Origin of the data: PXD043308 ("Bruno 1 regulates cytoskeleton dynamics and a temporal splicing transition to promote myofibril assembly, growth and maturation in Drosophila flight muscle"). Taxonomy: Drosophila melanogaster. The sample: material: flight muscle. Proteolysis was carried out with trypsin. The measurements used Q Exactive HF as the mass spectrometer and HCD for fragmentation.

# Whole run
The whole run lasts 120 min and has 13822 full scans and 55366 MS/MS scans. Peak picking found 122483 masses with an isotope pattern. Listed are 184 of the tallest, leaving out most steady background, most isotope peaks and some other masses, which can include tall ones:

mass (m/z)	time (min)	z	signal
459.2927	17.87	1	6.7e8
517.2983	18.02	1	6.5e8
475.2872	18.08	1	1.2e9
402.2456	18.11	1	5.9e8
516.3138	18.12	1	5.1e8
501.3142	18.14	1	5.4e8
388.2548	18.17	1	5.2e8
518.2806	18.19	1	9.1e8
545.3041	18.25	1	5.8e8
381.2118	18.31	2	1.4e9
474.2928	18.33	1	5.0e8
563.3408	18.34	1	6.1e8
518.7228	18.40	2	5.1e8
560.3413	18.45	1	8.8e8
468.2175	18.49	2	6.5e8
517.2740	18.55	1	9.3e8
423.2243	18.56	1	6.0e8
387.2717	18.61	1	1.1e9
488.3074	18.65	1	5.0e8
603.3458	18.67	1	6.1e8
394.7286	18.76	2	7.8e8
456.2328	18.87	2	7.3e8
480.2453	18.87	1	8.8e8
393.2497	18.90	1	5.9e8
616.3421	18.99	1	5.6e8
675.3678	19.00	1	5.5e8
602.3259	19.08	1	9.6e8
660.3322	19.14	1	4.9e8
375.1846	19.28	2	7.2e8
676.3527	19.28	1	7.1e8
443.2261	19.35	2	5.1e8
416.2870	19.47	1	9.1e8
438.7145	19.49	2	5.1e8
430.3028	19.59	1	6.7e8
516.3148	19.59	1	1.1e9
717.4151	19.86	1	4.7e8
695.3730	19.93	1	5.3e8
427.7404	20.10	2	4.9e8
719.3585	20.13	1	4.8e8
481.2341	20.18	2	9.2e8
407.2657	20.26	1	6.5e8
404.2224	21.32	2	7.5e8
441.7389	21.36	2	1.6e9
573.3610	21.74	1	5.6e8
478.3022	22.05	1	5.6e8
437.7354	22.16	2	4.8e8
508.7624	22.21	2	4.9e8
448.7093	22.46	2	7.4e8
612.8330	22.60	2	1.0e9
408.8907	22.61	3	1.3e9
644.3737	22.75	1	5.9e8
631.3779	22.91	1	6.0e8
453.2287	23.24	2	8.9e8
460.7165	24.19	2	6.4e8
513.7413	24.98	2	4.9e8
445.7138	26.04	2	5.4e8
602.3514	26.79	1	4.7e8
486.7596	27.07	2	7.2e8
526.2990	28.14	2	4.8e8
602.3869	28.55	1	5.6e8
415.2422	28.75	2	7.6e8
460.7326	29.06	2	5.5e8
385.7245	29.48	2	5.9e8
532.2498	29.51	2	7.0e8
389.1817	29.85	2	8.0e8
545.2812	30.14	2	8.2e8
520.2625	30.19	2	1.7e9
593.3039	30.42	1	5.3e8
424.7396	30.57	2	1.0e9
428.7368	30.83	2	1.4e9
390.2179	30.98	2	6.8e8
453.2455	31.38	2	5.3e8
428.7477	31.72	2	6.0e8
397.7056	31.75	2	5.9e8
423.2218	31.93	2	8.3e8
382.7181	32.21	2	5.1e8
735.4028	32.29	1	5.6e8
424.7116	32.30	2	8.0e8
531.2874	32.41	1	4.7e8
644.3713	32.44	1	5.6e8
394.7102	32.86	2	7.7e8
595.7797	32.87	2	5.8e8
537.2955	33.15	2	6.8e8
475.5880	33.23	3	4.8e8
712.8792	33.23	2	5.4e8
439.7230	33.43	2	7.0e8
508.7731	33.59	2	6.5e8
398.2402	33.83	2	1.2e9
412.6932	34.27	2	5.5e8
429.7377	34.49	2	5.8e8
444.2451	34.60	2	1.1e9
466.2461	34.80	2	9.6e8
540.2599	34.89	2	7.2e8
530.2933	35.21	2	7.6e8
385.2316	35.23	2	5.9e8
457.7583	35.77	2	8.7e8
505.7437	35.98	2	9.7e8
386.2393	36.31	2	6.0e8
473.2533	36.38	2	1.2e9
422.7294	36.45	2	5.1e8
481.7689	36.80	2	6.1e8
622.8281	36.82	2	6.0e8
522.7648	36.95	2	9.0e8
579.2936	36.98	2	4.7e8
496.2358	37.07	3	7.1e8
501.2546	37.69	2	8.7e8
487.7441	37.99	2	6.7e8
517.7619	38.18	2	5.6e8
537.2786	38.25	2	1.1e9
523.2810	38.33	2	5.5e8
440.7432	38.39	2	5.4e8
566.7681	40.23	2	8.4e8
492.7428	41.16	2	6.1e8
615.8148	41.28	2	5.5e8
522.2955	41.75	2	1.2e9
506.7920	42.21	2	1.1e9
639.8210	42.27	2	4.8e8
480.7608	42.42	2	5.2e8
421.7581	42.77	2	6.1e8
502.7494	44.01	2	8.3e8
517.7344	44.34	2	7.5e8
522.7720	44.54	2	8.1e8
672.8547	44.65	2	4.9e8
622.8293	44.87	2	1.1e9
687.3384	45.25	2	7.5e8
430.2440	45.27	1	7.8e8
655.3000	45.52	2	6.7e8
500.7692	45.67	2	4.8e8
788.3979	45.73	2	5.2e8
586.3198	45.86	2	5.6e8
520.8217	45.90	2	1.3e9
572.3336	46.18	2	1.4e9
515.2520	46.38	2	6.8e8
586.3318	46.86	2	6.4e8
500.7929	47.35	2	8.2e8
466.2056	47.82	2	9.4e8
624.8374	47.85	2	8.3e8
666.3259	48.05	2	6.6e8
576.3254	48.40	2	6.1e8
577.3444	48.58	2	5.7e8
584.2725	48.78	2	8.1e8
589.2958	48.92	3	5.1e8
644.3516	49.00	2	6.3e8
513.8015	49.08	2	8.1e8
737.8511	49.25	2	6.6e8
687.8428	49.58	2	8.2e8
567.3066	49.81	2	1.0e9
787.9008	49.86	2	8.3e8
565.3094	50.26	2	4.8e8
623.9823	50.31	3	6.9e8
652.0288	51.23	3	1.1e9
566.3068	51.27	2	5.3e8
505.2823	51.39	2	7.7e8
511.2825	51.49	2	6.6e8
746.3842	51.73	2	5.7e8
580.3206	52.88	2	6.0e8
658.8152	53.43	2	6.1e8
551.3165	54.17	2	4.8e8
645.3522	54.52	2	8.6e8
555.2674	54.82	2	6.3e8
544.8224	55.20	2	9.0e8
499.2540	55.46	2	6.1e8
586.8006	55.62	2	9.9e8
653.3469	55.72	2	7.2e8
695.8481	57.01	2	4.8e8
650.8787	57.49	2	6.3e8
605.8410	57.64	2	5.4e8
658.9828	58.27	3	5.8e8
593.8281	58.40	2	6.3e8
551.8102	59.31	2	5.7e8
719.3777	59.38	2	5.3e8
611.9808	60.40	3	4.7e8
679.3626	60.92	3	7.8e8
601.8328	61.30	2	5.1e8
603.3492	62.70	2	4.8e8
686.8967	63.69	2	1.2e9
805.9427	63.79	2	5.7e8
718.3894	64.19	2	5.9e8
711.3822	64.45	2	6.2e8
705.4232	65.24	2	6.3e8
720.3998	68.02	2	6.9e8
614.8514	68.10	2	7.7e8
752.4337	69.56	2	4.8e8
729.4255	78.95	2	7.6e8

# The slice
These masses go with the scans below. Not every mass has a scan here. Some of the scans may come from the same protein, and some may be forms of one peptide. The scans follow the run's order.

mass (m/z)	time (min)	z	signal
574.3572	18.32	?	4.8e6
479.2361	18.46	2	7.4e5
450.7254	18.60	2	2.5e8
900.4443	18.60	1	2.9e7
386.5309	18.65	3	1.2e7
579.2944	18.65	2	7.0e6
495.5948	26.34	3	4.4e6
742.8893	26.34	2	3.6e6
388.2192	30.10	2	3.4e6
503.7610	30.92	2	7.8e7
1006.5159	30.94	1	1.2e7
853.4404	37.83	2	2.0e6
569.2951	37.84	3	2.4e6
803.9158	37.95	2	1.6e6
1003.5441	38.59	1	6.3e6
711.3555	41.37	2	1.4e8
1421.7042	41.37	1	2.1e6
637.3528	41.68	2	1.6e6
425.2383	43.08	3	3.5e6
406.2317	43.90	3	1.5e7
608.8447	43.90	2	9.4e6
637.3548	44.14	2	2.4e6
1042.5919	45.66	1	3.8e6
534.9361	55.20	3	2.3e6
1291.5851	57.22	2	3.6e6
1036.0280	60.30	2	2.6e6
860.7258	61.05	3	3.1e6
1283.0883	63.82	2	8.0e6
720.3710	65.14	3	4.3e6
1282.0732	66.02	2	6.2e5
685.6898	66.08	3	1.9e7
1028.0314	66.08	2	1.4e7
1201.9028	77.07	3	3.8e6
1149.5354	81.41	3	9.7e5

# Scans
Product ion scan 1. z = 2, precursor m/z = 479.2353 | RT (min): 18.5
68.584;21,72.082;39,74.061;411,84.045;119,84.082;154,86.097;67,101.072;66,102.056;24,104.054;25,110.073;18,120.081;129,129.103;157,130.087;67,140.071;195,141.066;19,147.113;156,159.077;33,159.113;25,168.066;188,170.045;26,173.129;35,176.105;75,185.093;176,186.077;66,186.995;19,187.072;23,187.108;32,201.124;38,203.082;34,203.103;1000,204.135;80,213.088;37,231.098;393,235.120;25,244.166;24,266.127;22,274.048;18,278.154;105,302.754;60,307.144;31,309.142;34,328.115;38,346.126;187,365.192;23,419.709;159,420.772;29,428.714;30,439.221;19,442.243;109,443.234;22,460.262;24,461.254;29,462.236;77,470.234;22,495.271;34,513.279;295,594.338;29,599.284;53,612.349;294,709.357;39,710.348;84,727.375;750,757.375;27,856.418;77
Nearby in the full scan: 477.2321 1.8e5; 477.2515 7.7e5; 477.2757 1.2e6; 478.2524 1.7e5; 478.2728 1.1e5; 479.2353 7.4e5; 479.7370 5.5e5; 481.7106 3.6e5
Peak labels: 147.11 y1 | 442.24 y3 | 513.28 y4 | 612.35 y5 | 727.38 y6 | 856.42 y7 | 428.71 y7^2+ | 231.10 b2 | 346.13 b3 | 129.10 y1-H2O | 130.09 y1-NH3 | 495.27 y4-H2O | 594.34 y5-H2O | 710.35 y6-NH3 | 419.71 y7-H2O^2+ | 213.09 b2-H2O | 328.12 b3-H2O | 74.06 a1 | 203.10 a2 | 470.23 prec-H2O^2+ | 266.13 int AH[+57.0215] | 365.19 int VAH[+57.0215] | 72.08 Imm-V | 84.05 Imm-E-H2O | 84.08 Imm-K-NH3 | 102.06 Imm-E | 110.07 Imm-H
Top candidate: TEDVAH[+57.0215]TK (0.70); else something unlisted (0.30)

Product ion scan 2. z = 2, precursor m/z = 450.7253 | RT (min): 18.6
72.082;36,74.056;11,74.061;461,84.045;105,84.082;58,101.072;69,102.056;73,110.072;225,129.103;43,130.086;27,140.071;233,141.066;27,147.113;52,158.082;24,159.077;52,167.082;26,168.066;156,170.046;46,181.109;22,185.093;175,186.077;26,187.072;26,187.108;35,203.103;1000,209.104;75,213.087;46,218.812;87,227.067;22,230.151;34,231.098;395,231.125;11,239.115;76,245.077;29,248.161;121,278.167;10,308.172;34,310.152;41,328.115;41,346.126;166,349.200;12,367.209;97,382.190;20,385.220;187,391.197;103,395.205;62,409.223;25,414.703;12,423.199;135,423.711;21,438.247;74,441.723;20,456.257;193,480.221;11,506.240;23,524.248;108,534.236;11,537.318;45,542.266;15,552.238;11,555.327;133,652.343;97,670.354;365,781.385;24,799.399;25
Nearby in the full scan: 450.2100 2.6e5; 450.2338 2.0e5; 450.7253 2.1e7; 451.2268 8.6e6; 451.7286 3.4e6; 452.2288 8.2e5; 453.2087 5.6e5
Peak labels: 147.11 y1 | 248.16 y2 | 385.22 y3 | 456.26 y4 | 555.33 y5 | 278.17 y5^2+ | 670.35 y6 | 799.40 y7 | 231.10 b2 | 346.13 b3 | 129.10 y1-H2O | 130.09 y1-NH3 | 230.15 y2-H2O | 367.21 y3-H2O | 438.25 y4-H2O | 537.32 y5-H2O | 652.34 y6-H2O | 781.39 y7-H2O | 391.20 y7-H2O^2+ | 213.09 b2-H2O | 328.12 b3-H2O | 74.06 a1 | 203.10 a2 | 441.72 prec-H2O^2+ | 181.11 int AH-CO | 209.10 int AH | 227.07 int ED-H2O | 239.12 int HT | 245.08 int ED | 308.17 int VAH | 310.15 int AHT | 409.22 int VAHT | 423.20 int DVAH | 72.08 Imm-V | 84.05 Imm-E-H2O | 84.08 Imm-K-NH3 | 102.06 Imm-E | 110.07 Imm-H
Top candidate: TEDVAHTK (0.99)

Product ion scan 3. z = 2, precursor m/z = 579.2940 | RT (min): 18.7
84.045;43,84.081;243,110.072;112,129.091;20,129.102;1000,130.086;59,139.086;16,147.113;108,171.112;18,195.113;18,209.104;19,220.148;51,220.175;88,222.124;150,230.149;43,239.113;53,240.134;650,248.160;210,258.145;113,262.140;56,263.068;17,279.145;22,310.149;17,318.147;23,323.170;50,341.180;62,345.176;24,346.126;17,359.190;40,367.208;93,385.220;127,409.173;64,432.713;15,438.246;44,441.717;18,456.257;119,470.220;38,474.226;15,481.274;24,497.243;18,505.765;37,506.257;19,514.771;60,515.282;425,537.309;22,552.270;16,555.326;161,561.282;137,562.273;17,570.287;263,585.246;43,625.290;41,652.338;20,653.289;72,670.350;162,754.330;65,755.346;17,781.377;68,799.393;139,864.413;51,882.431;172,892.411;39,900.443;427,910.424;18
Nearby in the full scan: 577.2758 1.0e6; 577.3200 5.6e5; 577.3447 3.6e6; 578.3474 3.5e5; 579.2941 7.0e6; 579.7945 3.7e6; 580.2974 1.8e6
Compared with scan 2, the neutral mass is about 257.14 Da heavier. The peaks in common include that scan's y1, y2, y3, y4, y5, y6 and y7.
Peak labels: 147.11 y1 | 248.16 y2 | 385.22 y3 | 456.26 y4 | 555.33 y5 | 670.35 y6 | 799.39 y7 | 900.44 y8 | 514.77 y9^2+ | 258.15 b2 | 359.19 b3 | 910.42 b8 | 129.10 y1-H2O | 130.09 y1-NH3 | 367.21 y3-H2O | 438.25 y4-H2O | 537.31 y5-H2O | 652.34 y6-H2O | 781.38 y7-H2O | 882.43 y8-H2O | 441.72 y8-H2O^2+ | 505.77 y9-H2O^2+ | 506.26 y9-NH3^2+ | 240.13 b2-H2O | 341.18 b3-H2O | 470.22 b4-H2O | 585.25 b5-H2O | 892.41 b8-H2O | 230.15 a2 | 570.29 prec-H2O^2+ | 171.11 int VA | 209.10 int AH | 239.11 int HT | 310.15 int AHT | 346.13 int TED | 84.05 Imm-E-H2O | 84.08 Imm-K-NH3 | 110.07 Imm-H
Top candidate: EKTEDVAHTK (0.99)

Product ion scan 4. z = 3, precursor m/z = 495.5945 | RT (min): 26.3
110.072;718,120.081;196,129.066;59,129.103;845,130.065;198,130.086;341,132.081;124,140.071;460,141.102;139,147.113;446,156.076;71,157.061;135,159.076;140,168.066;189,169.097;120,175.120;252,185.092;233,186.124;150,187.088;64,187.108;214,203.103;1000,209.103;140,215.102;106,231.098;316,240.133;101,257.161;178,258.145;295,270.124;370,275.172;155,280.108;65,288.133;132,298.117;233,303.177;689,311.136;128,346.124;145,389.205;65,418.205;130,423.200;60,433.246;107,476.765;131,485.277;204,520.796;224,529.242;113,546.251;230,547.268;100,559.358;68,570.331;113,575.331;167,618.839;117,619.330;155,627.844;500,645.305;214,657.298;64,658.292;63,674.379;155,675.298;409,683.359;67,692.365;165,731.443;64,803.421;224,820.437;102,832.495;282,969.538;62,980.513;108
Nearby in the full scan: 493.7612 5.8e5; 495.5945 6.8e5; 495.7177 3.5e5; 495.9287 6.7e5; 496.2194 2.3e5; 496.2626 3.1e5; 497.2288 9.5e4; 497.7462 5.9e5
Relative to scan 2, this peptide measures about 584.33 Da heavier. The peaks in common include that scan's b2, b3 and y1. Shifted by that mass, divided by the ion's charge: scan 2's y2 to 832.50 (y7 here), y5^2+ to 570.33 (y10^2+ here).
Peak labels: 147.11 y1 | 275.17 y2 | 731.44 y6 | 832.50 y7 | 485.28 y8^2+ | 520.80 y9^2+ | 570.33 y10^2+ | 627.84 y11^2+ | 692.37 y12^2+ | 231.10 b2 | 346.12 b3 | 129.10 y1-H2O | 130.09 y1-NH3 | 257.16 y2-H2O | 258.15 y2-NH3 | 476.77 y8-NH3^2+ | 618.84 y11-H2O^2+ | 619.33 y11-NH3^2+ | 683.36 y12-H2O^2+ | 203.10 a2 | 159.08 int SA | 187.11 int DV-CO | 209.10 int AH | 215.10 int DV | 423.20 int DVAH | 110.07 Imm-H
Top candidate: TEDVAHTK[+57.0215]SALQK (0.70); else something unlisted (0.30)

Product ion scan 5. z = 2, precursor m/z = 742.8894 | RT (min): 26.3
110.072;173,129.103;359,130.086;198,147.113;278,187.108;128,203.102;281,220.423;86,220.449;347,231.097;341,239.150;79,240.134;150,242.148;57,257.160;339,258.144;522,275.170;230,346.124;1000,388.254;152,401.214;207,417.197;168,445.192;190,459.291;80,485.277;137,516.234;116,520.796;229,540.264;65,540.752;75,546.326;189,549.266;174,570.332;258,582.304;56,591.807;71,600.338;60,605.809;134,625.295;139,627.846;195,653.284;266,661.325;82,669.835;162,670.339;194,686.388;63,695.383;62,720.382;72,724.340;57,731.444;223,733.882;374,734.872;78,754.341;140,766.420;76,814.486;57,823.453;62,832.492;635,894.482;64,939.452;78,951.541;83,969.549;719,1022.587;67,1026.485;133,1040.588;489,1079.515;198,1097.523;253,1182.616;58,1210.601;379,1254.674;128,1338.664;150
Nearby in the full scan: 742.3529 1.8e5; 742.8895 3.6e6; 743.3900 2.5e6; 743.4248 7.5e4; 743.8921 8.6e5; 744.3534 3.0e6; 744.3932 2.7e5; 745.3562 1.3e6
Relative to scan 2, this peptide measures about 584.33 Da heavier. The peaks in common include that scan's b2, b3 and y1. Shifted by that mass, divided by the ion's charge: that scan's y2 to 832.49 (y7 here), y3 to 969.55 (y8 here), y4 to 1040.59 (y9 here), y5^2+ to 570.33 (y10^2+ here), y6 to 1254.67 (y11 here).
Peak labels: 147.11 y1 | 275.17 y2 | 388.25 y3 | 459.29 y4 | 546.33 y5 | 731.44 y6 | 832.49 y7 | 969.55 y8 | 485.28 y8^2+ | 1040.59 y9 | 520.80 y9^2+ | 570.33 y10^2+ | 1254.67 y11 | 627.85 y11^2+ | 231.10 b2 | 346.12 b3 | 445.19 b4 | 516.23 b5 | 653.28 b6 | 754.34 b7 | 939.45 b8 | 1026.49 b9 | 1097.52 b10 | 549.27 b10^2+ | 1210.60 b11 | 605.81 b11^2+ | 1338.66 b12 | 669.84 b12^2+ | 129.10 y1-H2O | 130.09 y1-NH3 | 257.16 y2-H2O | 258.14 y2-NH3 | 814.49 y7-H2O | 951.54 y8-H2O | 1022.59 y9-H2O | 1079.52 b10-H2O | 540.26 b10-H2O^2+ | 540.75 b10-NH3^2+ | 661.33 b12-NH3^2+ | 203.10 a2 | 417.20 a4 | 625.30 a6 | 1182.62 a11 | 733.88 prec-H2O^2+ | 242.15 int LQ | 110.07 Imm-H | 670.34 b12^2+ isotope
Top candidate: TEDVAHTK[+57.0215]SALQK (0.90)

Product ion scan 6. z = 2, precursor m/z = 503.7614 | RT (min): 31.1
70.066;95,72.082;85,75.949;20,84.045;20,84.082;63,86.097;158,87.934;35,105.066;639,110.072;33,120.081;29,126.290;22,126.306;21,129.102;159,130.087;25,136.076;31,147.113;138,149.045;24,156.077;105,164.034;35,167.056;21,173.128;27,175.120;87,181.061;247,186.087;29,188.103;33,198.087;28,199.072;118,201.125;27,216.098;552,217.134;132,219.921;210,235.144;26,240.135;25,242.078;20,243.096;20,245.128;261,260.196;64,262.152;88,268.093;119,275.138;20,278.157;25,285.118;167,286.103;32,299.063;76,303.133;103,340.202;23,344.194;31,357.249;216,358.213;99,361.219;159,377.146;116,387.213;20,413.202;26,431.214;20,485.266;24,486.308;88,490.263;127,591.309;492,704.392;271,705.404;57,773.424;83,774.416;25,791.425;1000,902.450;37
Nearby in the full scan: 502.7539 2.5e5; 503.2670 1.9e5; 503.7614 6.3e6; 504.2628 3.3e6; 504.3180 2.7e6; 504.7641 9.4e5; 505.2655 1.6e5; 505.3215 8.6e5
Peak labels: 175.12 y1 | 262.15 y2 | 361.22 y3 | 490.26 y4 | 591.31 y5 | 704.39 y6 | 791.43 y7 | 216.10 b2 | 303.13 b3 | 245.13 y2-NH3 | 344.19 y3-NH3 | 773.42 y7-H2O | 387.21 y7-H2O^2+ | 902.45 y8-NH3 | 198.09 b2-H2O | 199.07 b2-NH3 | 285.12 b3-H2O | 286.10 b3-NH3 | 188.10 a2 | 275.14 a3 | 173.13 int SL-CO | 201.13 int SL | 431.21 int SLTE | 72.08 Imm-V | 84.05 Imm-E-H2O | 86.10 Imm-L/I
Top candidate: SQSLTEVSR (0.99)

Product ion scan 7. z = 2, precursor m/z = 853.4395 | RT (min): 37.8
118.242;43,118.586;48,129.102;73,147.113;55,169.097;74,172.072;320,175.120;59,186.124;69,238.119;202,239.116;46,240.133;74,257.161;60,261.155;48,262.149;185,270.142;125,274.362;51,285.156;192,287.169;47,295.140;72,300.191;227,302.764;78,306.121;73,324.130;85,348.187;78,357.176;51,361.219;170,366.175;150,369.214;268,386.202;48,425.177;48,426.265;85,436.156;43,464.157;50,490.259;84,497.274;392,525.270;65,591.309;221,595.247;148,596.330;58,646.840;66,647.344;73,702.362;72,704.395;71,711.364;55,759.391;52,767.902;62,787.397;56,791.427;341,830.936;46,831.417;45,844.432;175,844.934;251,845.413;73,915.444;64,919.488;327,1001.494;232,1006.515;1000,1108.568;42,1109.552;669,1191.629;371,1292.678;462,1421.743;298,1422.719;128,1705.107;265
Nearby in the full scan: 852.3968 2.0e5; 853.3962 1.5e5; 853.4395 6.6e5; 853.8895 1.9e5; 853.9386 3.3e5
Relative to scan 6, the neutral mass is about 699.36 Da heavier. Recurring here: that scan's y1, y2, y3, y4, y5, y6 and y7. Moved by the same mass: that scan's b2 to 915.44 (b8 here).
Peak labels: 175.12 y1 | 262.15 y2 | 361.22 y3 | 490.26 y4 | 591.31 y5 | 704.40 y6 | 791.43 y7 | 919.49 y8 | 1006.52 y9 | 1191.63 y10 | 596.33 y10^2+ | 1292.68 y11 | 646.84 y11^2+ | 1421.74 y12 | 711.36 y12^2+ | 767.90 y13^2+ | 172.07 b2 | 285.16 b3 | 787.40 b7 | 915.44 b8 | 702.36 y12-H2O^2+ | 759.39 y13-NH3^2+ | 257.16 a3 | 844.43 prec-H2O^2+ | 844.93 prec-NH3^2+ | 287.17 int TK[+57.0215] | 357.18 int NIE | 647.34 y11^2+ isotope
Top candidate: GNIETK[+57.0215]SQSLTEVSR (0.90)

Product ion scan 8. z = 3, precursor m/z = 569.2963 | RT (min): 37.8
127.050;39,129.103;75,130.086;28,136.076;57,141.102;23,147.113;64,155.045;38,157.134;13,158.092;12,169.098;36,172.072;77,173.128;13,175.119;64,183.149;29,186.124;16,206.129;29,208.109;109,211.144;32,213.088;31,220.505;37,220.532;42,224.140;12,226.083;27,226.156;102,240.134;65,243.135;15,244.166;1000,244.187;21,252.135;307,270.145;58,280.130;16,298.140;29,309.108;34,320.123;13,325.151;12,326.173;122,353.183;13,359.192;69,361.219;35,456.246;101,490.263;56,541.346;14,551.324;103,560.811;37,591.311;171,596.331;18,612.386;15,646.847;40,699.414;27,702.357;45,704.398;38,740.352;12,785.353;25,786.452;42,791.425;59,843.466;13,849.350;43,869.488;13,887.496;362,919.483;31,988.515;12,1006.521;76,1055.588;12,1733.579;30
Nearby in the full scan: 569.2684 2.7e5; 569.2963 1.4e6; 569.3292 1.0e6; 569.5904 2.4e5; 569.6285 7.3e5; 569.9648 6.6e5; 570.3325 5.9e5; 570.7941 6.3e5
The same neutral mass as scan 7, at another charge and at about the same time. Recurring here: scan 7's y4, y5, y6, y7, y8, y9, y10^2+ and y11^2+.
Peak labels: 175.12 y1 | 361.22 y3 | 490.26 y4 | 591.31 y5 | 704.40 y6 | 791.43 y7 | 919.48 y8 | 1006.52 y9 | 596.33 y10^2+ | 646.85 y11^2+ | 172.07 b2 | 158.09 y1-NH3 | 988.52 y9-H2O | 702.36 y12-H2O^2+ | 155.05 b2-NH3
Top candidate: GNIETK[+57.0215]SQSLTEVSR (0.90)

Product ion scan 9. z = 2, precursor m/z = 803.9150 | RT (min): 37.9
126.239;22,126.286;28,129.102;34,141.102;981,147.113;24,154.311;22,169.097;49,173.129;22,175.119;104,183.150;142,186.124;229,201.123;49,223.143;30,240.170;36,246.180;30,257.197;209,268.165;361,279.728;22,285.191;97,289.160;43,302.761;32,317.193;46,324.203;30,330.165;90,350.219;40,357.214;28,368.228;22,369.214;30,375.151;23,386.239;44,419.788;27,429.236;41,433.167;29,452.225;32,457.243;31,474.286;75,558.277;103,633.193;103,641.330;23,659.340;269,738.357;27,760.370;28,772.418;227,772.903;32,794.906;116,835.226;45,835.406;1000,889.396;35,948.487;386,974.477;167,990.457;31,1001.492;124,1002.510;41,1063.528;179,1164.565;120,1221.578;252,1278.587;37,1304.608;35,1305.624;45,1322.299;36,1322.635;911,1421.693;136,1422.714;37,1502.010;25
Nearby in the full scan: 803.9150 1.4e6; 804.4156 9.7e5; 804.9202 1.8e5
Peak labels: 175.12 y1 | 289.16 y3 | 452.23 y4 | 738.36 y7 | 835.41 y8 | 948.49 y9 | 1063.53 y10 | 1164.57 y11 | 1221.58 y12 | 1322.64 y13 | 1421.69 y14 | 285.19 b2 | 386.24 b3 | 659.34 b6 | 772.42 b7 | 1304.61 y13-H2O | 1305.62 y13-NH3 | 268.17 b2-NH3 | 368.23 b3-H2O | 369.21 b3-NH3 | 641.33 b6-H2O | 257.20 a2 | 794.91 prec-H2O^2+ | 173.13 int VT-CO | 201.12 int VT | 330.17 int TDI | 375.15 int TGTD
Top candidate: K[+57.0215]VTGTDIPSAQYGGR (0.75); else [+57.0215]-KVTGTDIPSAQYGGR (0.15)

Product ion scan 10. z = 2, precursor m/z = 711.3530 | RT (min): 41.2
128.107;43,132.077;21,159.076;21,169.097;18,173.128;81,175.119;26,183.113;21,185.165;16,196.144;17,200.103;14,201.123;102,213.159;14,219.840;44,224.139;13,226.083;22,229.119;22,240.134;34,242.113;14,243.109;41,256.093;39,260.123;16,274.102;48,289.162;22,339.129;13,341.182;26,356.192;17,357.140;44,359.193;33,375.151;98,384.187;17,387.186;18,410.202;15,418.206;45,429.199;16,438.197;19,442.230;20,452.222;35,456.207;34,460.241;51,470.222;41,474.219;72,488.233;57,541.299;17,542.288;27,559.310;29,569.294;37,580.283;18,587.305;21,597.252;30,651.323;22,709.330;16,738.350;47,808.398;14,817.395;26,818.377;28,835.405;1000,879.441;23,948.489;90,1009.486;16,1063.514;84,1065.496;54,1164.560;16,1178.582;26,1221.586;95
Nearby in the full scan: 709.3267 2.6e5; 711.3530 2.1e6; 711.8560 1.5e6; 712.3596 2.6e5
Peak labels: 175.12 y1 | 289.16 y3 | 452.22 y4 | 580.28 y5 | 651.32 y6 | 738.35 y7 | 835.41 y8 | 418.21 y8^2+ | 948.49 y9 | 1063.51 y10 | 1164.56 y11 | 1221.59 y12 | 201.12 b2 | 359.19 b4 | 474.22 b5 | 587.31 b6 | 817.40 y8-H2O | 818.38 y8-NH3 | 183.11 b2-H2O | 240.13 b3-H2O | 341.18 b4-H2O | 456.21 b5-H2O | 569.29 b6-H2O | 173.13 a2 | 559.31 a6 | 159.08 int TG | 200.10 int AQ | 229.12 int DI | 242.11 int TGT-H2O | 256.09 int GTD-H2O | 260.12 int TGT | 274.10 int GTD | 375.15 int TGTD | 384.19 int PSAQ | 387.19 int GTDI
Top candidate: VTGTDIPSAQYGGR (0.99)

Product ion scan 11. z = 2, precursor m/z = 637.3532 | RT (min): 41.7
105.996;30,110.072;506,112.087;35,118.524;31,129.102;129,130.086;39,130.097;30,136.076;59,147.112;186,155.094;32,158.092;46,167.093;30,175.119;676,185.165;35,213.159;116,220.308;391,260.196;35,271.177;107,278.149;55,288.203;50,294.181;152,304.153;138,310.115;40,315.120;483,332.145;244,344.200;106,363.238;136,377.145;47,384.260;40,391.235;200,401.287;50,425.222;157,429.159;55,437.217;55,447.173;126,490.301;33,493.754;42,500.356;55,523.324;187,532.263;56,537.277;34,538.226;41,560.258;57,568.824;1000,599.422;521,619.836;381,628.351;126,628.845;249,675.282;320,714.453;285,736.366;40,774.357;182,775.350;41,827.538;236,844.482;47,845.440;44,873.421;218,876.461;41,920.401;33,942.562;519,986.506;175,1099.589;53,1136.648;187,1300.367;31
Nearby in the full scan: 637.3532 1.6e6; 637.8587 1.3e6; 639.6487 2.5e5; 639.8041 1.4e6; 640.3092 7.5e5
Peak labels: 175.12 y1 | 288.20 y2 | 401.29 y3 | 500.36 y4 | 599.42 y5 | 714.45 y6 | 827.54 y7 | 942.56 y8 | 1136.65 y9 | 568.82 y9^2+ | 332.15 b2 | 447.17 b3 | 560.26 b4 | 675.28 b5 | 774.36 b6 | 873.42 b7 | 437.22 b7^2+ | 986.51 b8 | 493.75 b8^2+ | 1099.59 b9 | 158.09 y1-NH3 | 271.18 y2-NH3 | 384.26 y3-NH3 | 429.16 b3-H2O | 304.15 a2 | 532.26 a4 | 628.35 prec-H2O^2+ | 628.85 prec-NH3^2+ | 185.17 int VL-CO | 213.16 int VL | 310.12 int H[+57.0215]D | 538.23 int H[+57.0215]DID | 110.07 Imm-H | 112.09 Imm-R-NH3
Top candidate: HH[+57.0215]DIDVVLIR (0.75); else something unlisted (0.25)

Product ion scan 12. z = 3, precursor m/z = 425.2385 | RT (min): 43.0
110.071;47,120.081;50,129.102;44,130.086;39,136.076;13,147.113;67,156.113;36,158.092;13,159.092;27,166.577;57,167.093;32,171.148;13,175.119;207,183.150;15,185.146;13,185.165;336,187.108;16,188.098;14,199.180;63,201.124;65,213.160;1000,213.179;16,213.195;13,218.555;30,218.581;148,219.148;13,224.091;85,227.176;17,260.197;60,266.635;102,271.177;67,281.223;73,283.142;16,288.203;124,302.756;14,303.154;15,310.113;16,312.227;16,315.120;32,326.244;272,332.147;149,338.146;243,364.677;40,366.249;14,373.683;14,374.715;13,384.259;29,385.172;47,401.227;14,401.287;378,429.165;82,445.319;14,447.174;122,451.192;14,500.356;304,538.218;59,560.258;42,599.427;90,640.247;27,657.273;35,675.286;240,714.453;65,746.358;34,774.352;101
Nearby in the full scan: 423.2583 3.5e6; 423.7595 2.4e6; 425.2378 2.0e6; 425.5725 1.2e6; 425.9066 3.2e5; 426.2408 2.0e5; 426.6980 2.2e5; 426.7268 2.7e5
Peak labels: 175.12 y1 | 288.20 y2 | 401.29 y3 | 500.36 y4 | 599.43 y5 | 714.45 y6 | 332.15 b2 | 166.58 b2^2+ | 447.17 b3 | 224.09 b3^2+ | 560.26 b4 | 675.29 b5 | 338.15 b5^2+ | 774.35 b6 | 158.09 y1-NH3 | 271.18 y2-NH3 | 384.26 y3-NH3 | 429.17 b3-H2O | 657.27 b5-H2O | 167.09 a1 | 746.36 a6 | 185.17 int VL-CO | 199.18 int LI-CO | 213.16 int VL | 227.18 int LI | 312.23 int VVL | 326.24 int VLI | 110.07 Imm-H
Top candidate: [+57.0215]-HHDIDVVLIR (0.25); else HH[+57.0215]DIDVVLIR (0.25); else H[+57.0215]HDIDVVLIR (0.20); else something unlisted (0.30)

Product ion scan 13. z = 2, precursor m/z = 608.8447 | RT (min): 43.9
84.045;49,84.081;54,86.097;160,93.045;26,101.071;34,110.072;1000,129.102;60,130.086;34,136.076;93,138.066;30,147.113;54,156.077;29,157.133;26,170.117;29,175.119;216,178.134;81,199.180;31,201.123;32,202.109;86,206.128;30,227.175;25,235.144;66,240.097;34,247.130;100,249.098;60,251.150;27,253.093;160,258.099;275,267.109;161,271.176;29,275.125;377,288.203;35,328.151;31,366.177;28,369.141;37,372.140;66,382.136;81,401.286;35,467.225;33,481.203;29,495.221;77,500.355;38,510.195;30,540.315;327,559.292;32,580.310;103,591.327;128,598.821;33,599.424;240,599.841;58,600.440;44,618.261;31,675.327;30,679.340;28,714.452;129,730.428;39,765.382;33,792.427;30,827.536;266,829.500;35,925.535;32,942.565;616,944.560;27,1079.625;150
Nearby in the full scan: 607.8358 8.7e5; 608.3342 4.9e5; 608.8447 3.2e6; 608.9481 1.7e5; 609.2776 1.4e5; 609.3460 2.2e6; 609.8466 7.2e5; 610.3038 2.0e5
Peak labels: 175.12 y1 | 288.20 y2 | 401.29 y3 | 500.36 y4 | 599.42 y5 | 714.45 y6 | 827.54 y7 | 942.57 y8 | 1079.63 y9 | 540.32 y9^2+ | 275.13 b2 | 618.26 b5 | 271.18 y2-NH3 | 925.54 y8-NH3 | 372.14 b3-H2O | 247.13 a2 | 599.84 prec-H2O^2+ | 199.18 int LI-CO | 227.18 int LI | 253.09 int HD | 366.18 int HDI | 481.20 int HDID | 86.10 Imm-L/I | 110.07 Imm-H
Top candidate: HHDIDVVLIR (0.99)

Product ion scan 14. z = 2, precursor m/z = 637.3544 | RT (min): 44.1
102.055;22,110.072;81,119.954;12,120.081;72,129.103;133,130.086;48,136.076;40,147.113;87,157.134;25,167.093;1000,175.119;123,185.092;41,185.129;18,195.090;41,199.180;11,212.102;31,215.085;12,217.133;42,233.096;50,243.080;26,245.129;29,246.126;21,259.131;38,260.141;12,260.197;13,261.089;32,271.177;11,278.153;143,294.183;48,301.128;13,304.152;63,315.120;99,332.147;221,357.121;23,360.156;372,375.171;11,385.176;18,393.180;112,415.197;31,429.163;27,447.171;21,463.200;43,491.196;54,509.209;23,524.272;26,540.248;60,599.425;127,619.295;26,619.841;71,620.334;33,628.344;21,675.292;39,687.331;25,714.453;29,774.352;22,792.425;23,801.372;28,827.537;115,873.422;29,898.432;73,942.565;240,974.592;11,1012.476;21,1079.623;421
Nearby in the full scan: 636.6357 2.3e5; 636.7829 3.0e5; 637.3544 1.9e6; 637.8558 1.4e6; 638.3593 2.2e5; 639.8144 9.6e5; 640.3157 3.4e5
Relative to scan 13, this peptide measures about 57.02 Da heavier. Shared peaks include scan 13's y1, y5, y6, y7, y8 and y9. Moved by the same mass: scan 13's b2 to 332.15, b5 to 675.29.
Peak labels: 175.12 y1 | 599.43 y5 | 714.45 y6 | 827.54 y7 | 942.57 y8 | 1079.62 y9 | 332.15 b2 | 447.17 b3 | 675.29 b5 | 774.35 b6 | 873.42 b7 | 271.18 y2-NH3 | 429.16 b3-H2O | 167.09 a1 | 304.15 a2 | 628.34 prec-H2O^2+ | 110.07 Imm-H
Top candidate: H[+57.0215]HDIDVVLIR (0.65); else [+57.0215]-HHDIDVVLIR (0.20); else something unlisted (0.15)

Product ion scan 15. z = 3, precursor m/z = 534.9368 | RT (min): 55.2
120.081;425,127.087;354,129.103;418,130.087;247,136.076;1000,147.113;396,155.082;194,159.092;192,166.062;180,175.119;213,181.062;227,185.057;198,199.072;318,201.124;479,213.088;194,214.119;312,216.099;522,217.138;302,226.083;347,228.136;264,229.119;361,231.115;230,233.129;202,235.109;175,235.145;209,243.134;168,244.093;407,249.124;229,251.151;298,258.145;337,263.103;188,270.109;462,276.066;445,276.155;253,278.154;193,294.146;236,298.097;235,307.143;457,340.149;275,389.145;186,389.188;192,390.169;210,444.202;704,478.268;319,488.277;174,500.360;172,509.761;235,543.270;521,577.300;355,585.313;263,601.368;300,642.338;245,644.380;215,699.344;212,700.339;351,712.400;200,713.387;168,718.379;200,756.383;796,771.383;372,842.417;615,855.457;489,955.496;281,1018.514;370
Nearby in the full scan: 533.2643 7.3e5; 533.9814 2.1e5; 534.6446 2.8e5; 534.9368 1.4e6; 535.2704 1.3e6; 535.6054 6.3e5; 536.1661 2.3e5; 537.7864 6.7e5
Peak labels: 147.11 y1 | 307.14 y2 | 444.20 y3 | 543.27 y4 | 642.34 y5 | 756.38 y6 | 855.46 y7 | 1018.51 y8 | 509.76 y8^2+ | 244.09 b2 | 129.10 y1-H2O | 130.09 y1-NH3 | 226.08 b2-H2O | 340.15 b3-NH3 | 216.10 a2 | 136.08 Imm-Y
Top candidate: NELDLYVNVVHC[+57.0215]K (0.99)
Probably mixed in: GPDFVMLAADTTHAR/3 at m/z 534.60, with 155.08 b2 | 175.12 y1 | 270.11 b3 | 585.31 y5 | 700.34 y6 | 842.42 y8 | 955.50 y9

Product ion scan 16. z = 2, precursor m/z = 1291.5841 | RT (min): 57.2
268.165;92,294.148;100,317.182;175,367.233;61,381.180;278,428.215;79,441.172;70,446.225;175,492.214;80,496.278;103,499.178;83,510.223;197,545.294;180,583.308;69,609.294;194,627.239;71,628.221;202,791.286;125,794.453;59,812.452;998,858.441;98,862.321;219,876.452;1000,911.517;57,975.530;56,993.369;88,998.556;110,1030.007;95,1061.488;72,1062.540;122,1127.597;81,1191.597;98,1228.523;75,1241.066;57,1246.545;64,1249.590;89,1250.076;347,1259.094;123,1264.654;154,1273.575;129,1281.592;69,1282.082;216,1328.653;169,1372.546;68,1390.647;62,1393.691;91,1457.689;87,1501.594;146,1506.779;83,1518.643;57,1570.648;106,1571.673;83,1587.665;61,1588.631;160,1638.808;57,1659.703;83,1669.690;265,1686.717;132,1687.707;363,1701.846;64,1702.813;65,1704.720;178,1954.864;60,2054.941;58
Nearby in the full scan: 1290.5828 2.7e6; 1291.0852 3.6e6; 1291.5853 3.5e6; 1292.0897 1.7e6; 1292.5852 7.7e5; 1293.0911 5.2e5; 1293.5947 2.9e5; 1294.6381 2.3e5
Peak labels: 294.15 y2 | 381.18 y3 | 510.22 y4 | 609.29 y5 | 876.45 y8 | 975.53 y9 | 1062.54 y10 | 1191.60 y11 | 1328.65 y12 | 1457.69 y13 | 1701.85 y15 | 1061.49 y19^2+ | 1704.72 b15 | 317.18 y3-CH4SO | 446.23 y4-CH4SO | 492.21 y4-H2O | 545.29 y5-CH4SO | 812.45 y8-CH4SO | 858.44 y8-H2O | 911.52 y9-CH4SO | 998.56 y10-CH4SO | 1127.60 y11-CH4SO | 1264.65 y12-CH4SO | 1393.69 y13-CH4SO | 1506.78 y14-CH4SO | 441.17 b4-H2O | 499.18 b5-NH3 | 627.24 b6-H2O | 628.22 b6-NH3 | 791.29 b7-NH3 | 862.32 b8-NH3 | 993.37 b9-NH3 | 1372.55 b12-NH3 | 1501.59 b13-NH3 | 1587.67 b14-H2O | 1588.63 b14-NH3 | 1686.72 b15-H2O | 1687.71 b15-NH3 | 1954.86 b18-NH3 | 1281.59 prec-H2O^2+ | 1282.08 prec-NH3^2+ | 268.17 int PGI | 367.23 int VPGI | 496.28 int PGIVE | 583.31 int PGIVES
Top candidate: QNTDGEYAMLEHESVPGIVESM[+15.9949]K at M+2 (0.99)

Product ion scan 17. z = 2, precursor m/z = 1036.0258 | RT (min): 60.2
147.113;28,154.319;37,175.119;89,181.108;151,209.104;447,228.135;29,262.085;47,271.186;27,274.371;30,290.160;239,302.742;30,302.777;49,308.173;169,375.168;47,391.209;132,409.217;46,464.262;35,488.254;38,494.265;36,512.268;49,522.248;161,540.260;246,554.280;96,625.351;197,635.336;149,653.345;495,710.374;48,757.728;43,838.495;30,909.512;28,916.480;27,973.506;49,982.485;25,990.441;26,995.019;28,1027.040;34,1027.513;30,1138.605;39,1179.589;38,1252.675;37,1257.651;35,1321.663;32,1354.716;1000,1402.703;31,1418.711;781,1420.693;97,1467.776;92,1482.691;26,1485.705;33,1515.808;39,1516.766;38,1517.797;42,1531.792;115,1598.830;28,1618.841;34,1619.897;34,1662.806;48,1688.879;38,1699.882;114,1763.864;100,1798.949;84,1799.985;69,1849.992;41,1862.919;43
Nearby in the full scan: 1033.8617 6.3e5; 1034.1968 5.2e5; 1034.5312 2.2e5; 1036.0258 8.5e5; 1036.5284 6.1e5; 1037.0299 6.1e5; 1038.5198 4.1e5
Peak labels: 175.12 y1 | 494.27 y4 | 1321.66 y13 | 1418.71 y14 | 1531.79 y15 | 1662.81 y16 | 1763.86 y17 | 1862.92 y18 | 209.10 b2 | 308.17 b3 | 409.22 b4 | 540.26 b5 | 653.35 b6 | 973.51 y9-CH4SO | 1257.65 y13-CH4SO | 1354.72 y14-CH4SO | 1598.83 y16-CH4SO | 1699.88 y17-CH4SO | 1798.95 y18-CH4SO | 290.16 b3-H2O | 391.21 b4-H2O | 522.25 b5-H2O | 635.34 b6-H2O | 181.11 a2 | 512.27 a5 | 625.35 a6 | 1027.04 prec-H2O^2+ | 1027.51 prec-NH3^2+ | 228.14 int GGI
Top candidate: HAVTMLPGGGIGPELM[+15.9949]GYVR (0.90)

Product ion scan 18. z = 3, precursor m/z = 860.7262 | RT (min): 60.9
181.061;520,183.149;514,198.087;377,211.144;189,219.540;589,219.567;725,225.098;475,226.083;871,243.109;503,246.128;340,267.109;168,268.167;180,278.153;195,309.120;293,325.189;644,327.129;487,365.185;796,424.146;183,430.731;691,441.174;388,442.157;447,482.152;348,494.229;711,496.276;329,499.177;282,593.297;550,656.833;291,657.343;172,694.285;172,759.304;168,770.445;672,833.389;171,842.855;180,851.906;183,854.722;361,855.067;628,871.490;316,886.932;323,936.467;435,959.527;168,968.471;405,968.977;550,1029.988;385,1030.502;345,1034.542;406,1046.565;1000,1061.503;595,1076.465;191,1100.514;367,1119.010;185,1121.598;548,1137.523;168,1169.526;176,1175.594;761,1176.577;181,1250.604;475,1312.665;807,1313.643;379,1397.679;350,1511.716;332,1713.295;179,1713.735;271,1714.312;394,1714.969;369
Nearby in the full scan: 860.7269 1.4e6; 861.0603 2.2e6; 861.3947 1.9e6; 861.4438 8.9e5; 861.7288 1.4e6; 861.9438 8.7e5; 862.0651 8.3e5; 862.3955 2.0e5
Peak labels: 278.15 y2 | 365.19 y3 | 494.23 y4 | 593.30 y5 | 430.73 y8^2+ | 959.53 y9 | 1046.57 y10 | 1175.59 y11 | 1312.67 y12 | 656.83 y12^2+ | 886.93 y16^2+ | 968.47 y17^2+ | 1061.50 y19^2+ | 1119.01 y20^2+ | 1169.53 y21^2+ | 243.11 b2 | 936.47 y17-CH4SO^2+ | 225.10 b2-H2O | 226.08 b2-NH3 | 327.13 b3-NH3 | 441.17 b4-H2O | 442.16 b4-NH3 | 499.18 b5-NH3 | 694.29 b12-H2O^2+ | 759.30 b13-NH3^2+ | 854.72 prec-H2O^3+ | 267.11 int EH | 268.17 int PGI | 496.28 int PGIVE | 968.98 y17^2+ isotope
Top candidate: QNTDGEYAM[+15.9949]LEHESVPGIVESMK (0.99)

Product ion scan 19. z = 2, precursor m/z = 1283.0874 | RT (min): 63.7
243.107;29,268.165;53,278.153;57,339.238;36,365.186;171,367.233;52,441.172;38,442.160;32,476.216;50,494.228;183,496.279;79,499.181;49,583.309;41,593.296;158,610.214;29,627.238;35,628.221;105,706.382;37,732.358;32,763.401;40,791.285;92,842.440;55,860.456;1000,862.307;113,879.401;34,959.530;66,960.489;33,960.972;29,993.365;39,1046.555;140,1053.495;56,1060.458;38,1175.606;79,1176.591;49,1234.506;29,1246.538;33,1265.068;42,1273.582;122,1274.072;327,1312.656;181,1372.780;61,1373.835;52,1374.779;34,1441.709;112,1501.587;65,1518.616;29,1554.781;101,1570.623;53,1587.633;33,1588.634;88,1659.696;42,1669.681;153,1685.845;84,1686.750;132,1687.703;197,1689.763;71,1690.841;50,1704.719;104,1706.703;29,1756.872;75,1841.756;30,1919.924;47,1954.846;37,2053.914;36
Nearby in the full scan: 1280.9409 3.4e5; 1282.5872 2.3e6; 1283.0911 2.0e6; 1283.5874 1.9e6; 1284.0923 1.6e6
Peak labels: 278.15 y2 | 365.19 y3 | 494.23 y4 | 593.30 y5 | 706.38 y6 | 763.40 y7 | 860.46 y8 | 959.53 y9 | 1046.56 y10 | 1175.61 y11 | 1312.66 y12 | 1441.71 y13 | 1554.78 y14 | 1756.87 y16 | 1919.92 y17 | 1053.50 y19^2+ | 243.11 b2 | 1518.62 b13 | 1704.72 b15 | 476.22 y4-H2O | 842.44 y8-H2O | 441.17 b4-H2O | 442.16 b4-NH3 | 499.18 b5-NH3 | 627.24 b6-H2O | 628.22 b6-NH3 | 791.29 b7-NH3 | 993.37 b9-NH3 | 1234.51 b11-H2O | 1501.59 b13-NH3 | 1587.63 b14-H2O | 1588.63 b14-NH3 | 1687.70 b15-NH3 | 1841.76 b17-NH3 | 1954.85 b18-NH3 | 2053.91 b19-NH3 | 1273.58 prec-H2O^2+ | 1274.07 prec-NH3^2+ | 268.17 int PGI | 367.23 int VPGI | 496.28 int PGIVE | 583.31 int PGIVES
Top candidate: QNTDGEYAMLEHESVPGIVESMK at M+1 (0.99)

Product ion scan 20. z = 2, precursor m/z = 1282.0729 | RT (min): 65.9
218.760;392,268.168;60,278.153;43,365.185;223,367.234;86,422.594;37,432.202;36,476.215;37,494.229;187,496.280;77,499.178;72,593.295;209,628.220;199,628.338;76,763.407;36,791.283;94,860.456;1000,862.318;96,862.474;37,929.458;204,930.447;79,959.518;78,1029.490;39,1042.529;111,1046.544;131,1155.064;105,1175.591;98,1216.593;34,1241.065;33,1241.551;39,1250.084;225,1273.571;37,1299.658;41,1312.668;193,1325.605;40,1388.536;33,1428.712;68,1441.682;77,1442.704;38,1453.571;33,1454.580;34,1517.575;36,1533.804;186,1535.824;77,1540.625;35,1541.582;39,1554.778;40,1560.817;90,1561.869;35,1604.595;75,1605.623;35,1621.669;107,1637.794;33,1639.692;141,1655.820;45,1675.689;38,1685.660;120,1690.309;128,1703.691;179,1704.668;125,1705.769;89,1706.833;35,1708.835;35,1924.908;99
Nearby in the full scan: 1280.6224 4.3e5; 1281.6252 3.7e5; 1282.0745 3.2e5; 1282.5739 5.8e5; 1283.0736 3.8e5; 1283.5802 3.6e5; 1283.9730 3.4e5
Against scan 18, the neutral mass is about 17.03 Da lighter. Recurring here: that scan's y2, y3, y4, y5, y9, y10, y11 and y12.
Peak labels: 278.15 y2 | 365.19 y3 | 494.23 y4 | 593.30 y5 | 763.41 y7 | 860.46 y8 | 959.52 y9 | 1046.54 y10 | 1175.59 y11 | 1312.67 y12 | 1441.68 y13 | 1554.78 y14 | 499.18 b5 | 628.22 b6 | 791.28 b7 | 862.32 b8 | 1388.54 b12 | 1517.58 b13 | 1604.60 b14 | 1703.69 b15 | 476.22 y4-H2O | 1540.63 b14-CH4SO | 1639.69 b15-CH4SO | 1685.66 b15-H2O | 1675.69 a15 | 1273.57 prec-NH3^2+ | 367.23 int VPGI
Top candidate: [-17.0265]-QNTDGEYAM[+15.9949]LEHESVPGIVESMK (0.99)

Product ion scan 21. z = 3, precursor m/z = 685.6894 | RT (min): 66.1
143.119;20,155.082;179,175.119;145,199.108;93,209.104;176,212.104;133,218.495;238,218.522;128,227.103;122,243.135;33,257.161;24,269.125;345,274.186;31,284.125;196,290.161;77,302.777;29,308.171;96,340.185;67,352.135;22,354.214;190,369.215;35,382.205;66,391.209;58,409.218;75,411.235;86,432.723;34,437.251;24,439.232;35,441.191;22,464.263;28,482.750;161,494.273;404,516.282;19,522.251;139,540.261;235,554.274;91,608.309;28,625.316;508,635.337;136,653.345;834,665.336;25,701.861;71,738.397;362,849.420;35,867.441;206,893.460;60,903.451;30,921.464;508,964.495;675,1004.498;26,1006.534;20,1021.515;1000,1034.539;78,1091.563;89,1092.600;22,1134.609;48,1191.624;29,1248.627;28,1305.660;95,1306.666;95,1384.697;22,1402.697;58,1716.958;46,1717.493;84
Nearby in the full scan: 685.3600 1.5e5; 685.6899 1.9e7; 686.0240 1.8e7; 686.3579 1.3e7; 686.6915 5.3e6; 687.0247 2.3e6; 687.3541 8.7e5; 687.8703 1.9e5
Against scan 17, this peptide measures about 15.99 Da lighter. Shared peaks include scan 17's b2, b3, b4, b5, b6, y1 and y4. Shifted by that mass: scan 17's y13 to 1305.66.
Peak labels: 175.12 y1 | 274.19 y2 | 437.25 y3 | 494.27 y4 | 625.32 y5 | 738.40 y6 | 867.44 y7 | 964.50 y8 | 482.75 y8^2+ | 1021.52 y9 | 1134.61 y10 | 1191.62 y11 | 1248.63 y12 | 1305.66 y13 | 701.86 y14^2+ | 209.10 b2 | 308.17 b3 | 409.22 b4 | 540.26 b5 | 653.35 b6 | 432.72 b9^2+ | 921.46 b10 | 1034.54 b11 | 1091.56 b12 | 257.16 y2-NH3 | 849.42 y7-H2O | 1004.50 y9-NH3 | 1384.70 y14-H2O | 290.16 b3-H2O | 391.21 b4-H2O | 522.25 b5-H2O | 635.34 b6-H2O | 903.45 b10-H2O | 155.08 int PG | 199.11 int PE-CO | 212.10 int PGG | 227.10 int PE | 243.14 int EL | 269.13 int PGGG | 284.13 int GPE | 340.19 int PEL | 352.14 int MGY | 439.23 int PGGGIG | 1306.67 y13 isotope
Top candidate: HAVTMLPGGGIGPELMGYVR (0.99)

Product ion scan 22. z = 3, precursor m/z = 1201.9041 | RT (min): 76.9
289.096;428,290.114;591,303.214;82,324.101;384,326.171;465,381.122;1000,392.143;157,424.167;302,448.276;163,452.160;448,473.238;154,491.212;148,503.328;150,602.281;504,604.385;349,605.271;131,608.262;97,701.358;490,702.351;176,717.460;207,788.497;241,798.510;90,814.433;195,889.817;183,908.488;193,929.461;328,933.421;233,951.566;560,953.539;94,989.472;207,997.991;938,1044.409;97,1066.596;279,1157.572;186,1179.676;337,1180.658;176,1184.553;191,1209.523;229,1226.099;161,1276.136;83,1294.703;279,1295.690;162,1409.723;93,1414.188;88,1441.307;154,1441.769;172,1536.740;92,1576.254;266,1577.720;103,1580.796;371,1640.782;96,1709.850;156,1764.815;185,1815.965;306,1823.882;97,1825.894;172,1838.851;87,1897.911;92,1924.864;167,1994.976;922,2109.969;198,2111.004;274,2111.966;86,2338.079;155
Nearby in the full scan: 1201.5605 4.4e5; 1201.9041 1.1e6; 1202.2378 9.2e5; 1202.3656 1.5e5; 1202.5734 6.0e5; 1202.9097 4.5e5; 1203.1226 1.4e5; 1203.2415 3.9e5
Peak labels: 303.21 y2 | 503.33 y4 | 604.39 y5 | 717.46 y6 | 788.50 y7 | 951.57 y8 | 1066.60 y9 | 1179.68 y10 | 1294.70 y11 | 1409.72 y12 | 1580.80 y14 | 1709.85 y15 | 1897.91 y17 | 1994.98 y18 | 997.99 y18^2+ | 2109.97 y19 | 2338.08 y21 | 1226.10 y22^2+ | 1576.25 y28^2+ | 324.10 b2 | 381.12 b3 | 452.16 b4 | 989.47 y18-NH3^2+ | 424.17 a4 | 289.10 int C[+57.0215]GA | 326.17 int PID | 392.14 int DFE | 473.24 int PIDF | 491.21 int DFEV | 602.28 int PIDFE
Top candidate: YC[+57.0215]GAPIDFEVIDIDPSTEGNDDLDYAITSIKR at M+1 (0.99)

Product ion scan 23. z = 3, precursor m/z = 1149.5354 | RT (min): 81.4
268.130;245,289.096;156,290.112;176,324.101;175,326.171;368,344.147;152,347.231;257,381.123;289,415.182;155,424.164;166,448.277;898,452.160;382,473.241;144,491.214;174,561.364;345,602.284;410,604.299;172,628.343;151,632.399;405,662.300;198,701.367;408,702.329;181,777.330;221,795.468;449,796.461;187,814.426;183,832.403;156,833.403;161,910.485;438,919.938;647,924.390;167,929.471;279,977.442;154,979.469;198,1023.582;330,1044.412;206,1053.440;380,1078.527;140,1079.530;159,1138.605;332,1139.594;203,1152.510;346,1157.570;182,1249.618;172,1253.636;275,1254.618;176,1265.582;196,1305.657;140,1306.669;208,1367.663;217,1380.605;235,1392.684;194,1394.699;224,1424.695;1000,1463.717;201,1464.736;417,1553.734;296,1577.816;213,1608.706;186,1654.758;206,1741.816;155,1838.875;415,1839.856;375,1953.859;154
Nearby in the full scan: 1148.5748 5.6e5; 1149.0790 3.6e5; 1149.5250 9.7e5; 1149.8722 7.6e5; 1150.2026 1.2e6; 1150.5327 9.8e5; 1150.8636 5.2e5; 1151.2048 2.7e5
Peak labels: 347.23 y3 | 448.28 y4 | 561.36 y5 | 632.40 y6 | 795.47 y7 | 910.49 y8 | 1023.58 y9 | 1138.61 y10 | 1253.64 y11 | 1367.66 y12 | 1424.70 y13 | 1553.73 y14 | 1654.76 y15 | 1741.82 y16 | 1838.88 y17 | 919.94 y17^2+ | 1953.86 y18 | 977.44 y18^2+ | 324.10 b2 | 381.12 b3 | 452.16 b4 | 662.30 b6 | 777.33 b7 | 924.39 b8 | 1053.44 b9 | 1152.51 b10 | 1265.58 b11 | 1380.61 b12 | 1608.71 b14 | 424.16 a4 | 289.10 int C[+57.0215]GA | 326.17 int PID | 344.15 int DID | 415.18 int PSTE | 473.24 int PIDF | 491.21 int DFEV | 602.28 int PIDFE
Top candidate: YC[+57.0215]GAPIDFEVIDIDPSTEGNDDLDYAITSIK (0.99)
Probably mixed in: STLTDMAIASGGIVFGDDADLVK/2 at m/z 1148.57, with 832.40 y8 | 833.40 b8 | 979.47 y9 | 1464.74 b15

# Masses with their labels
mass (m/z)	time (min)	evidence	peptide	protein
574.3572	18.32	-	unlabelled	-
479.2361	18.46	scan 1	TEDVAH[+57.0215]TK (uncertain)	Idh3g, if the peptide is right
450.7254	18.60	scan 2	TEDVAHTK	Idh3g
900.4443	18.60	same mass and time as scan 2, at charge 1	TEDVAHTK	Idh3g
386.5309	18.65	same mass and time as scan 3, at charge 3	EKTEDVAHTK	Idh3g
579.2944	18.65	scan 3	EKTEDVAHTK	Idh3g
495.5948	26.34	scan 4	TEDVAHTK[+57.0215]SALQK (uncertain)	Idh3g, if the peptide is right
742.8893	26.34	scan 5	TEDVAHTK[+57.0215]SALQK	Idh3g
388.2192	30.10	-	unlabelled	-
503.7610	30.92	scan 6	SQSLTEVSR	Idh3g
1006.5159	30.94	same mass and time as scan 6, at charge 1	SQSLTEVSR	Idh3g
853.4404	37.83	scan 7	GNIETK[+57.0215]SQSLTEVSR	Idh3g
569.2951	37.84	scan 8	GNIETK[+57.0215]SQSLTEVSR	Idh3g
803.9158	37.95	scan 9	K[+57.0215]VTGTDIPSAQYGGR (site uncertain)	Idh3g
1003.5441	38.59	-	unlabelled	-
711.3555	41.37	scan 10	VTGTDIPSAQYGGR	Idh3g
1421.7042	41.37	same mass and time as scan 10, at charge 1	VTGTDIPSAQYGGR	Idh3g
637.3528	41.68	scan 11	HH[+57.0215]DIDVVLIR (uncertain)	Idh3g, if the peptide is right
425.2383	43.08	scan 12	[+57.0215]-HHDIDVVLIR (only a guess)	Idh3g, if the peptide is right
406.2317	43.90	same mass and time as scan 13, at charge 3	HHDIDVVLIR	Idh3g
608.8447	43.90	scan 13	HHDIDVVLIR	Idh3g
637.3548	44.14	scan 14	H[+57.0215]HDIDVVLIR (site uncertain)	Idh3g
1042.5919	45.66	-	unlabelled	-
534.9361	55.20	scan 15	NELDLYVNVVHC[+57.0215]K	Idh3g
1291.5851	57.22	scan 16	QNTDGEYAMLEHESVPGIVESM[+15.9949]K at M+2	Idh3g
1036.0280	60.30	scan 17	HAVTMLPGGGIGPELM[+15.9949]GYVR	Idh3g
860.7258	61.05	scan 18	QNTDGEYAM[+15.9949]LEHESVPGIVESMK	Idh3g
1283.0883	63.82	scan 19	QNTDGEYAMLEHESVPGIVESMK at M+1	Idh3g
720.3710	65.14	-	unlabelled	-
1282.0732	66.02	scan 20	[-17.0265]-QNTDGEYAM[+15.9949]LEHESVPGIVESMK	Idh3g
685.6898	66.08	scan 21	HAVTMLPGGGIGPELMGYVR	Idh3g
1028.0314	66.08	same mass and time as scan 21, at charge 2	HAVTMLPGGGIGPELMGYVR	Idh3g
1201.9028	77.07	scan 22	YC[+57.0215]GAPIDFEVIDIDPSTEGNDDLDYAITSIKR at M+1	Idh3g
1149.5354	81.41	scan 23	YC[+57.0215]GAPIDFEVIDIDPSTEGNDDLDYAITSIK	Idh3g

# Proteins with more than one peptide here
- Scans 2, 3, 5, 6, 7, 8, 9, 10, 13, 14, 15, 16, 17, 18, 19, 20, 21, 22 and 23: 13 peptides of Isocitrate dehydrogenase (NAD(+)) 3 non-catalytic subunit gamma, isoform A (Idh3g, Q8MT18). These scans cover residues 28-77, 82-113, 120-134, 140-152 and 161-193 of its 402 residues. Scans 1, 4, 11 and 12 may belong here too.